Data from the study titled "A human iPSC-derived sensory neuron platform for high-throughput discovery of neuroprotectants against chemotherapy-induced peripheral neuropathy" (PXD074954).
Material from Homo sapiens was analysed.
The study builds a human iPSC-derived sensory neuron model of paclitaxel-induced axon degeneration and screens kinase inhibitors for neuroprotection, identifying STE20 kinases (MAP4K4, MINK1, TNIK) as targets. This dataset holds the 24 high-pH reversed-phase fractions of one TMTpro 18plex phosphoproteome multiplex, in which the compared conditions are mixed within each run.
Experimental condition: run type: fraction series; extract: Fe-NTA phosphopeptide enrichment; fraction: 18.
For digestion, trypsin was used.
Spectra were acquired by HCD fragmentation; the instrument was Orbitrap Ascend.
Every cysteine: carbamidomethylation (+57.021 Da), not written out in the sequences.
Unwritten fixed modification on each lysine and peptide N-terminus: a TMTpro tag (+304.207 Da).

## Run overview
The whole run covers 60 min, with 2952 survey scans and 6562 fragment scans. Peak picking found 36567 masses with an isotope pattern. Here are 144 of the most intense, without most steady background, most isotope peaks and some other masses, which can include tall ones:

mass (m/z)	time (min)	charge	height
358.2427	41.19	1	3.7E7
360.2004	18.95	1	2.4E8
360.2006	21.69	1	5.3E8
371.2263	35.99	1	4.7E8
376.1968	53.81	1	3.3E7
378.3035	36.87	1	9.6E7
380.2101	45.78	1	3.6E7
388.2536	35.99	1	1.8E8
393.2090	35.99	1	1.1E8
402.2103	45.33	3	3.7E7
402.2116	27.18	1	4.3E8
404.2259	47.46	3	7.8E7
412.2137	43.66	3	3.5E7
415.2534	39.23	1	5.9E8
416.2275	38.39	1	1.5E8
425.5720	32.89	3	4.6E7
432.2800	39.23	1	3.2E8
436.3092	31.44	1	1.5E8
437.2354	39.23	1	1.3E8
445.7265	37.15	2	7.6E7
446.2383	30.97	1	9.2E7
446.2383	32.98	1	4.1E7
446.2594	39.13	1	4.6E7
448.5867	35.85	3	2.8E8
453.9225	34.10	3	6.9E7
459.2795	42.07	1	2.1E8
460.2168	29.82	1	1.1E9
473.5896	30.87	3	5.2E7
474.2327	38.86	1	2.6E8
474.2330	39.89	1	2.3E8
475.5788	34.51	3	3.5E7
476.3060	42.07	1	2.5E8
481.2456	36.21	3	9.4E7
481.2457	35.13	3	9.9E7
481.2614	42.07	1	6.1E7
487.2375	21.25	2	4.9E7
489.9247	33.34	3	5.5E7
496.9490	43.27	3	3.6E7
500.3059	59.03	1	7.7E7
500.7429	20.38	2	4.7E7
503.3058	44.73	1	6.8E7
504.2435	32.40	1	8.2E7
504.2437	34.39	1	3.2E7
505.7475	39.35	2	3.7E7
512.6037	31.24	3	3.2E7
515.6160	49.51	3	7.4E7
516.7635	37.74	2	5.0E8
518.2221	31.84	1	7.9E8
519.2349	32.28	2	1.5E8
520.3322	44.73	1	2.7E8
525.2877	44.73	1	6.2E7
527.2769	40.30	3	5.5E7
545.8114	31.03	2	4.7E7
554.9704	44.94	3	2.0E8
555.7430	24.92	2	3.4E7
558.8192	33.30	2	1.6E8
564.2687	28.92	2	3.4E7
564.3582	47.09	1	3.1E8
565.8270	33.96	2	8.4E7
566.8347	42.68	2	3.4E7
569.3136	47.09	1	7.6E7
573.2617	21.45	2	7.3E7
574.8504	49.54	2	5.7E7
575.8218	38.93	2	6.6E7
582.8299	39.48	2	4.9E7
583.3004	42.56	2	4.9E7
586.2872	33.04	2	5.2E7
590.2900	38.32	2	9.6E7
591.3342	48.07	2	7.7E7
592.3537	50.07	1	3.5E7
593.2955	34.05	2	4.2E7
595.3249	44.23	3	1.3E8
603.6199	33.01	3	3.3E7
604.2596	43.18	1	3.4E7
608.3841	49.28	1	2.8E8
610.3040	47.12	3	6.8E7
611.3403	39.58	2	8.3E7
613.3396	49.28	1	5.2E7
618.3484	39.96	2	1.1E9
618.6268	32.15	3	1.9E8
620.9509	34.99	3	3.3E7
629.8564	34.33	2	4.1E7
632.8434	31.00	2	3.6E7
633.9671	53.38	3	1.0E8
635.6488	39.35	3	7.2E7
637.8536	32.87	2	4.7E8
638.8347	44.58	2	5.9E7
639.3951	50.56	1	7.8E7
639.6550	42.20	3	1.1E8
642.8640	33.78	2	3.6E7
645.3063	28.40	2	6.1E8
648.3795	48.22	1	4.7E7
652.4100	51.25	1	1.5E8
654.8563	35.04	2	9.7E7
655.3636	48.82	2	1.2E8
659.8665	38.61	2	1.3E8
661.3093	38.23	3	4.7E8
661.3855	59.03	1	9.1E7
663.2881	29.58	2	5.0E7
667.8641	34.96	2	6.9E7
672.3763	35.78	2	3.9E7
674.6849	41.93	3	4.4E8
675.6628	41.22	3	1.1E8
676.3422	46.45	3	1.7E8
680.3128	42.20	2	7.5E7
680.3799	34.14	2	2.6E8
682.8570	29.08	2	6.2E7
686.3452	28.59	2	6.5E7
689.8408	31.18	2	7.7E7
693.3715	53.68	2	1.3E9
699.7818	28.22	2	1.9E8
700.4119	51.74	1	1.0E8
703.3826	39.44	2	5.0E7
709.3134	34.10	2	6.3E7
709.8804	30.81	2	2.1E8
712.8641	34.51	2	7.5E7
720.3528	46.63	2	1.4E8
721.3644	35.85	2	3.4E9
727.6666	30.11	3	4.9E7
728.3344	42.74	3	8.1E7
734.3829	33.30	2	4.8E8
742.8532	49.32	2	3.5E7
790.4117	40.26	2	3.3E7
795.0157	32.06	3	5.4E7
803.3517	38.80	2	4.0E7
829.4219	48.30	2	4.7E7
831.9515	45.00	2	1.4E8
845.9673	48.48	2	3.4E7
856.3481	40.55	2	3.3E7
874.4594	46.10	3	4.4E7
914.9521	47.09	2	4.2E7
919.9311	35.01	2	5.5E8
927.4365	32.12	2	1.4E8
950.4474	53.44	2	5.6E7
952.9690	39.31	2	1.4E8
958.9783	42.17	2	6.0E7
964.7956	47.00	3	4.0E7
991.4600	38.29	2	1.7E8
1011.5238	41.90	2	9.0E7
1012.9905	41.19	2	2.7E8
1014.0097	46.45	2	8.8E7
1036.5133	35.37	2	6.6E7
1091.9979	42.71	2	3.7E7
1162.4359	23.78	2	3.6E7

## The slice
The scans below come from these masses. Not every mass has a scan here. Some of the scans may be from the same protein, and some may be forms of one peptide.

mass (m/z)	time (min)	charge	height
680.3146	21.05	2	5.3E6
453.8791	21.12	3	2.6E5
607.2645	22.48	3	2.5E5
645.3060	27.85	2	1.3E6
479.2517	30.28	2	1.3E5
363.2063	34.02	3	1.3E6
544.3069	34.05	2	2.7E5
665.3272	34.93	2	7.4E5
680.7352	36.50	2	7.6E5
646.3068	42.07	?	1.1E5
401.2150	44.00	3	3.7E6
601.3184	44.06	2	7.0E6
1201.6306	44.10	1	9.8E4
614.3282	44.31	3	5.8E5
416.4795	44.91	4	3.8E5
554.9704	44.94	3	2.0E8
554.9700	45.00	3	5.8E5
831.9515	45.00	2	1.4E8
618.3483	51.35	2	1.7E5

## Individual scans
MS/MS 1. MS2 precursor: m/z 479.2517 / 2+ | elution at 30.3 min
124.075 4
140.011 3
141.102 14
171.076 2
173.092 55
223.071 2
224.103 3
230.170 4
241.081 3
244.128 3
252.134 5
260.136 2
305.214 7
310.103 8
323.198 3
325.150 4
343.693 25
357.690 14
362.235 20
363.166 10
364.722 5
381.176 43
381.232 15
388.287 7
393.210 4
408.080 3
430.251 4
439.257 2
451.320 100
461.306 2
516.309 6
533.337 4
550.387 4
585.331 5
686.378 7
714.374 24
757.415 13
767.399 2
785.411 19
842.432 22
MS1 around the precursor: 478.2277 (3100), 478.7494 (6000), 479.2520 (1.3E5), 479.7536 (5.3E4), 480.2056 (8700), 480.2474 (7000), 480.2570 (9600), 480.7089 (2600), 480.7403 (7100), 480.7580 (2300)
Proposed sequence: GPGS[-18.0106]EAGP (85%)
Protein: Catechol O-methyltransferase (COMT, P21964)
Assigned peaks: 173.09 (y(2)); 224.10 (int PGS[-18.0106]); 244.13 (y(3)); 305.21 (intact tag); 362.24 (b(1)); 516.31 (b(3)); 585.33 (b(4)); 686.38 (a(5)); 714.37 (b(5)); 757.42 (a(6)); 767.40 (b(6)-H2O); 785.41 (b(6)); 842.43 (b(7))

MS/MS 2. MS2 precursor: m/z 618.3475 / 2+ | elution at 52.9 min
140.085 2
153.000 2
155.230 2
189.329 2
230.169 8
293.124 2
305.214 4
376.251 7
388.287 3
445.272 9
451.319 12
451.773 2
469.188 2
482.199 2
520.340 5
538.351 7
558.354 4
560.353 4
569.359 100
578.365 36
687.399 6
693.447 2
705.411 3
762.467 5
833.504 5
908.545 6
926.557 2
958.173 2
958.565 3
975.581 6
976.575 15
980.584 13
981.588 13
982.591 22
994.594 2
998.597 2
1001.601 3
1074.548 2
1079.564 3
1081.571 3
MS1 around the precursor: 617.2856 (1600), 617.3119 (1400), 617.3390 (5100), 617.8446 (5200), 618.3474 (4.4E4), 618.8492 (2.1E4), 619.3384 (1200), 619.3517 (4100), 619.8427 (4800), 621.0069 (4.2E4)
Proposed sequence: no peptide assigned

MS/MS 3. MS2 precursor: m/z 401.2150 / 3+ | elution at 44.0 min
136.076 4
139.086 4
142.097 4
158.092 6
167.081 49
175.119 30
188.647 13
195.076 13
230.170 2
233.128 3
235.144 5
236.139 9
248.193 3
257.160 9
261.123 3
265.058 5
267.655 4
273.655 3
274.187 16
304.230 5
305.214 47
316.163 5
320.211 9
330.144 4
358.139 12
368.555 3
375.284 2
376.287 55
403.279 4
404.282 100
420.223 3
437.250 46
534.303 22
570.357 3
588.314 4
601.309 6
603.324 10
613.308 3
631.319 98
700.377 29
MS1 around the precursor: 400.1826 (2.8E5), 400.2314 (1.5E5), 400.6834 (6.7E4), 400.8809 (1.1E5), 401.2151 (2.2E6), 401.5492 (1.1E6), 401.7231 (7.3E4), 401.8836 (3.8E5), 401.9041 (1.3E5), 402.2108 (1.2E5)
Proposed sequence: VPS[+79.9663]PYVR (99%)
Protein: Autism susceptibility gene 2 protein (AUTS2, Q8WXX7)
Assigned peaks: 136.08 (Y immonium); 158.09 (y(1)-NH3); 175.12 (y(1)); 233.13 (int PY-CO); 257.16 (y(2)-NH3); 261.12 (int PY); 265.06 (int PS[+79.9663]); 267.66 (y(4)^2); 274.19 (y(2)); 305.21 (intact tag); 368.56 (precursor-H3PO4^3); 376.29 (a(1)); 404.28 (b(1)); 420.22 (y(3)-NH3); 437.25 (y(3)); 534.30 (y(4)); 570.36 (b(3)-H3PO4); 603.32 (y(5)-H3PO4); 700.38 (y(6)-H3PO4)

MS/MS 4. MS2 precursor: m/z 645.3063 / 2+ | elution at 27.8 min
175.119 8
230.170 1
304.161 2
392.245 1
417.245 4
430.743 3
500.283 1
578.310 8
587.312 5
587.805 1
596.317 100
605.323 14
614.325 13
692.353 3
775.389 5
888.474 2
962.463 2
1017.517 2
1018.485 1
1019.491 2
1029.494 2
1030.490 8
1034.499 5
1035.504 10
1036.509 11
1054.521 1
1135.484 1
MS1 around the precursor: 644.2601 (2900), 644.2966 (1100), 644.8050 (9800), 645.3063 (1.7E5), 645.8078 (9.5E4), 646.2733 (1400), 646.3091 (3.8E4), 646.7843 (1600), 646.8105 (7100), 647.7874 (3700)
Proposed sequence: SADNT[+79.9663]LER (99%)
Protein: Membrane-associated guanylate kinase, WW and PDZ domain-containing protein 1 (MAGI1, Q96QZ7)
Assigned peaks: 175.12 (y(1)); 304.16 (y(2)); 392.25 (b(1)); 417.25 (y(3)); 500.28 (y(4)-H3PO4); 578.31 (b(3)); 596.32 (precursor-H3PO4^2); 614.33 (y(5)-H3PO4); 692.35 (b(4)); 775.39 (b(5)-H3PO4); 888.47 (b(6)-H3PO4); 1017.52 (b(7)-H3PO4)

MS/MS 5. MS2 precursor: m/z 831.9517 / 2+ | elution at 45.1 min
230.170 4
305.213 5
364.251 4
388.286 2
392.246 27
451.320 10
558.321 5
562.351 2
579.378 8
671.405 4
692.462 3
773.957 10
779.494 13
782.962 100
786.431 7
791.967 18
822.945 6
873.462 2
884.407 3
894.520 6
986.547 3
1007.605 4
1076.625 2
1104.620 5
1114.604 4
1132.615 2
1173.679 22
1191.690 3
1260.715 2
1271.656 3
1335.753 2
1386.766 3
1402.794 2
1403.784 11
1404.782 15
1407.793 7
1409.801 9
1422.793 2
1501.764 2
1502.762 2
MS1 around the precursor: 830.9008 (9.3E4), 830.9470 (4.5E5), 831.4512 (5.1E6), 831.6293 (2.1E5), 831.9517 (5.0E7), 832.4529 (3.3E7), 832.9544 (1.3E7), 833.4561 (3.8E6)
Proposed sequence: SPS[+79.9663]IDSIQK (98%)
Protein: Catenin delta-2 (CTNND2, Q9UQB3) (or a close relative)
Assigned peaks: 305.21 (intact tag); 364.25 (a(1)); 392.25 (b(1)); 451.32 (y(1)); 558.32 (b(3)-H3PO4); 562.35 (y(2)-NH3); 579.38 (y(2)); 671.41 (b(4)-H3PO4); 692.46 (y(3)); 779.49 (y(4)); 782.96 (precursor-H3PO4^2); 786.43 (b(5)-H3PO4); 822.95 (precursor-H2O^2); 873.46 (b(6)-H3PO4); 884.41 (b(5)); 894.52 (y(5)); 986.55 (b(7)-H3PO4); 1007.61 (y(6)); 1076.63 (y(7)-H3PO4); 1114.60 (b(8)-H3PO4); 1173.68 (y(8)-H3PO4); 1271.66 (y(8))

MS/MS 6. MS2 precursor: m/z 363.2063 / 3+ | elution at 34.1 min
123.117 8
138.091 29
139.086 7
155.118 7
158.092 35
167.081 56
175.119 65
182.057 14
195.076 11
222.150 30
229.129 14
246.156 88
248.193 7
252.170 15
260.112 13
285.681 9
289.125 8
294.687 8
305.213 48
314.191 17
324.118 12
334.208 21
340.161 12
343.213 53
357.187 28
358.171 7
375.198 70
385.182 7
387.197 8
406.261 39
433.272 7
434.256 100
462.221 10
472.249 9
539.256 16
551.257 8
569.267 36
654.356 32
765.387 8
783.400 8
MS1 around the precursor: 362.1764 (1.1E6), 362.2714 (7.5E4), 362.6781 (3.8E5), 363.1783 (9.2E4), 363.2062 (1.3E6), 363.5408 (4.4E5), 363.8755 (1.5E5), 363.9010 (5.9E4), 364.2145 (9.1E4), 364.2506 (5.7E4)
Proposed sequence: ELS[-18.0106]PEAR (90%)
Protein: Coiled-coil domain-containing protein 167 (CCDC167, Q9P0B6)
Assigned peaks: 139.09 (int S[-18.0106]P-CO); 158.09 (y(1)-NH3); 167.08 (int S[-18.0106]P); 175.12 (y(1)); 229.13 (y(2)-NH3); 246.16 (y(2)); 305.21 (intact tag); 357.19 (y(3)-H2O); 358.17 (y(3)-NH3); 375.20 (y(3)); 406.26 (a(1)); 434.26 (b(1)); 472.25 (y(4)); 654.36 (y(6))

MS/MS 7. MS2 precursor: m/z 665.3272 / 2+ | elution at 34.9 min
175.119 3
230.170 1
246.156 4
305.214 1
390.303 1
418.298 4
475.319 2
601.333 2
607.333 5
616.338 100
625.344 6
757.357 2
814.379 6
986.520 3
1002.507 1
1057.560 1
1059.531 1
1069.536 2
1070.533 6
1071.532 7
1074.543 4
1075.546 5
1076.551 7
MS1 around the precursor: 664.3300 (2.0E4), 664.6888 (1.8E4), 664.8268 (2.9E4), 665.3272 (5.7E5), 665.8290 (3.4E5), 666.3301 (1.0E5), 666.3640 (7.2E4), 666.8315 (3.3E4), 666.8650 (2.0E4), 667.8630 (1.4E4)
Proposed sequence: LGPGSSGGS[+79.9663]AR (40%); LGPGS[+79.9663]SGGSAR (25%); LGPGSS[+79.9663]GGSAR (25%)
The fragments leave the site open.
Protein: Transmembrane protein 11, mitochondrial (TMEM11, P17152)
Assigned peaks under the best match: 175.12 (y(1)); 246.16 (y(2)); 305.21 (intact tag); 390.30 (a(1)); 418.30 (b(1)); 475.32 (b(2)); 616.34 (precursor-H3PO4^2); 757.36 (y(9)-H3PO4); 814.38 (y(10)-H3PO4); 986.52 (b(9)-H3PO4); 1057.56 (b(10)-H3PO4)

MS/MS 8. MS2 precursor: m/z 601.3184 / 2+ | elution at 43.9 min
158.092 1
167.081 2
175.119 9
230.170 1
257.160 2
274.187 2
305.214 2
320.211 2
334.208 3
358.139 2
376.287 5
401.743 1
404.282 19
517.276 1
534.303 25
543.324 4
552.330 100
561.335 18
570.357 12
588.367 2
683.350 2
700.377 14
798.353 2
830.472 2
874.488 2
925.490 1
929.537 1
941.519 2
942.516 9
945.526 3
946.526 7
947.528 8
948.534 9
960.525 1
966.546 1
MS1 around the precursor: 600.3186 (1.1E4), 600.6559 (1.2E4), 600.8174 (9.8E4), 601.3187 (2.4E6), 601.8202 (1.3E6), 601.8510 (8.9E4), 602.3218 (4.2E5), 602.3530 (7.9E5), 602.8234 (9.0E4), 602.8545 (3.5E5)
Same neutral mass as scan 3, at another charge and at about the same time. The peaks in common include scan 3's b(1), y(1), y(2) and y(4).
Proposed sequence: VPS[+79.9663]PYVR (99%)
Protein: Autism susceptibility gene 2 protein (AUTS2, Q8WXX7)
Assigned peaks: 158.09 (y(1)-NH3); 175.12 (y(1)); 257.16 (y(2)-NH3); 274.19 (y(2)); 305.21 (intact tag); 376.29 (a(1)); 404.28 (b(1)); 517.28 (y(4)-NH3); 534.30 (y(4)); 552.33 (precursor-H3PO4^2); 570.36 (b(3)-H3PO4); 700.38 (y(6)-H3PO4); 798.35 (y(6)); 830.47 (b(5)-H3PO4); 929.54 (b(6)-H3PO4)

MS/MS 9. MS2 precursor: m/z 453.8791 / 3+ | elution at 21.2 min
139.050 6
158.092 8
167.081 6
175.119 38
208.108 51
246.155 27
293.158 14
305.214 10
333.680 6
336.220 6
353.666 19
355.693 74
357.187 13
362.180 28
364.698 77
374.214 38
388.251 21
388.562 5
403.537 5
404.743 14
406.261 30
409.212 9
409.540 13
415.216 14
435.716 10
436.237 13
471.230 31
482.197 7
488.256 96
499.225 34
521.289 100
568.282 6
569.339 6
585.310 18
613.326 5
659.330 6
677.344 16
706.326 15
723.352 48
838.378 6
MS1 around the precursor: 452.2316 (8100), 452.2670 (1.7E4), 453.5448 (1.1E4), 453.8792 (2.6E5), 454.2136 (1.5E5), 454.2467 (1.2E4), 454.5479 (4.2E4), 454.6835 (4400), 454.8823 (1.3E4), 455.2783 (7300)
Proposed sequence: TDSS[+79.9663]PNQAR (60%); TDS[+79.9663]SPNQAR (35%)
The fragments leave the site open.
Protein: Polypyrimidine tract-binding protein 1 (PTBP1, P26599)
Assigned peaks under the best match: 158.09 (y(1)-NH3); 175.12 (y(1)); 246.16 (y(2)); 293.16 (y(5)^2); 305.21 (intact tag); 357.19 (y(3)-NH3); 374.21 (y(3)); 406.26 (b(1)); 471.23 (y(4)-NH3); 488.26 (y(4)); 521.29 (b(2)); 568.28 (y(5)-NH3); 585.31 (y(5)); 677.34 (b(4)-H3PO4)

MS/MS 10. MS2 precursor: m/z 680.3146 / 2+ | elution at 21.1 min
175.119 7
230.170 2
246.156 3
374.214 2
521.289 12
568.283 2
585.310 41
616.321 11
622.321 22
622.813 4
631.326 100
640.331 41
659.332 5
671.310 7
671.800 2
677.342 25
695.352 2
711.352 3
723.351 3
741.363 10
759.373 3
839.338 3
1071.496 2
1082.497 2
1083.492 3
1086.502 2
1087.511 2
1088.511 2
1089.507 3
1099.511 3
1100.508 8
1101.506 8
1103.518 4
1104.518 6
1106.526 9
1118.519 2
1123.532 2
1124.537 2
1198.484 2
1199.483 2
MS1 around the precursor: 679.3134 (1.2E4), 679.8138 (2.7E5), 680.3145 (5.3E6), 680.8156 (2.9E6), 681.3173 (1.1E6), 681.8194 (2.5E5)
Proposed sequence: TDSS[+79.9663]PNQAR (90%); TDS[+79.9663]SPNQAR (10%)
The fragments leave the site open.
Protein: Polypyrimidine tract-binding protein 1 (PTBP1, P26599)
Assigned peaks under the best match: 175.12 (y(1)); 246.16 (y(2)); 374.21 (y(3)); 521.29 (b(2)); 568.28 (y(5)-NH3); 585.31 (y(5)); 631.33 (precursor-H3PO4^2); 671.31 (precursor-H2O^2); 671.80 (precursor-NH3^2); 677.34 (b(4)-H3PO4); 741.36 (y(7)-H3PO4); 839.34 (y(7))

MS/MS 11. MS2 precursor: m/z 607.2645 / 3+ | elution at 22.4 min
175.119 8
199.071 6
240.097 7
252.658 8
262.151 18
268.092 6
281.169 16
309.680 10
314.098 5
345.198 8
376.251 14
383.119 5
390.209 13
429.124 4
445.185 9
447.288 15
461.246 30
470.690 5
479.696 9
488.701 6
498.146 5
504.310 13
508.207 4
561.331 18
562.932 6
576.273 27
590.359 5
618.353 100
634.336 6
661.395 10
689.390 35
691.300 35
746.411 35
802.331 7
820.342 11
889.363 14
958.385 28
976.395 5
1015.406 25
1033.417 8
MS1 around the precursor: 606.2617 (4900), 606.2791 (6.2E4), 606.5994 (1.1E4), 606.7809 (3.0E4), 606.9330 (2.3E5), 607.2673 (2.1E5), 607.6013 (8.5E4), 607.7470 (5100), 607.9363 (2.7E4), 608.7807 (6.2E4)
Proposed sequence: AAGGGAGSS[+79.9663]EDDAQSR (98%)
Protein: Golgi phosphoprotein 3 (GOLPH3, Q9H4A6)
Assigned peaks: 175.12 (y(1)); 262.15 (y(2)); 376.25 (b(1)); 390.21 (y(3)); 445.19 (y(8)-H3PO4^2); 447.29 (b(2)); 461.25 (y(4)); 488.70 (y(9)-H3PO4^2); 504.31 (b(3)); 561.33 (b(4)); 576.27 (y(5)); 590.36 (a(5)); 618.35 (b(5)); 661.40 (a(6)); 689.39 (b(6)); 691.30 (y(6)); 746.41 (b(7)); 802.33 (y(7)-H2O); 820.34 (y(7)); 889.36 (y(8)-H3PO4); 976.40 (y(9)-H3PO4); 1033.42 (y(10)-H3PO4)

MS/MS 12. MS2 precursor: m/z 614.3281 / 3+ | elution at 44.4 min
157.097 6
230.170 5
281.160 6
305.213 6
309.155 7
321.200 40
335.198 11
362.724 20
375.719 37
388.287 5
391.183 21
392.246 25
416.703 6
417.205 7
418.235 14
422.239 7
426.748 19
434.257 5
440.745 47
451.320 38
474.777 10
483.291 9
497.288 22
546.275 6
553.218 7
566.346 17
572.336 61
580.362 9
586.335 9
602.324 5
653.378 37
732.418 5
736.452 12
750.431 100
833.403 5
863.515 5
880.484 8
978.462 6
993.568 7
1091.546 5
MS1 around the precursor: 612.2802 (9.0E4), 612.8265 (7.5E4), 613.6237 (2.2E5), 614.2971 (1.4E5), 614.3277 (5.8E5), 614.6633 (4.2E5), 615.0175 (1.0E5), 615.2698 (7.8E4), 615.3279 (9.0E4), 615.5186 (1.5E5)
Proposed sequence: SPT[+79.9663]PPNLPSDK (98%)
Protein: Rho GTPase-activating protein 32 (ARHGAP32, A7KAX9)
Assigned peaks: 305.21 (intact tag); 309.16 (int PPN); 375.72 (y(4)^2); 392.25 (b(1)); 422.24 (int PPNL); 451.32 (y(1)); 566.35 (y(2)); 572.34 (b(3)-H3PO4); 586.34 (y(8)^2); 653.38 (y(3)); 732.42 (y(4)-H2O); 750.43 (y(4)); 863.52 (y(5)); 880.48 (b(6)-H3PO4); 978.46 (b(6)); 993.57 (b(7)-H3PO4); 1091.55 (b(7))

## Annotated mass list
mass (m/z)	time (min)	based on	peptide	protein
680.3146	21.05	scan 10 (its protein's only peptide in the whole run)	TDSS[+79.9663]PNQAR (site uncertain)	PTBP1 (rests on one peptide)
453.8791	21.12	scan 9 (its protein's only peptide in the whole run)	TDSS[+79.9663]PNQAR (site uncertain)	PTBP1 (rests on one peptide)
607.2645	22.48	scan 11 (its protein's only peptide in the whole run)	AAGGGAGSS[+79.9663]EDDAQSR	GOLPH3 (rests on one peptide)
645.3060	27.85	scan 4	SADNT[+79.9663]LER	MAGI1
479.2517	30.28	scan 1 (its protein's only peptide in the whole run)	GPGS[-18.0106]EAGP	COMT (rests on one peptide)
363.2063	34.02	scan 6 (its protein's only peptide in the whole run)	ELS[-18.0106]PEAR	CCDC167 (rests on one peptide)
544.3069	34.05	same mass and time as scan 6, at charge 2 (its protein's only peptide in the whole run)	ELS[-18.0106]PEAR	CCDC167 (rests on one peptide)
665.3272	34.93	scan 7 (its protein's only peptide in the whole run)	LGPGSSGGS[+79.9663]AR (site uncertain)	TMEM11 (rests on one peptide)
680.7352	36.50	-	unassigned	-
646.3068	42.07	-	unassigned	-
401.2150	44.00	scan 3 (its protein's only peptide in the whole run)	VPS[+79.9663]PYVR	AUTS2 (rests on one peptide)
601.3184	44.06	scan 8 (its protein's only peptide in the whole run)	VPS[+79.9663]PYVR	AUTS2 (rests on one peptide)
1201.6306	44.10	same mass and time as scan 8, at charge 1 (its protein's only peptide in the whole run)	VPS[+79.9663]PYVR	AUTS2 (rests on one peptide)
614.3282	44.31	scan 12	SPT[+79.9663]PPNLPSDK	ARHGAP32
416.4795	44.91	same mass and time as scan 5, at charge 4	SPS[+79.9663]IDSIQK	CTNND2 (or a close relative)
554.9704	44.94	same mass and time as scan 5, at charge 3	SPS[+79.9663]IDSIQK	CTNND2 (or a close relative)
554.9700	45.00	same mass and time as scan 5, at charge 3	SPS[+79.9663]IDSIQK	CTNND2 (or a close relative)
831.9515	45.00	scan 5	SPS[+79.9663]IDSIQK	CTNND2 (or a close relative)
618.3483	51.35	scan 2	unassigned	-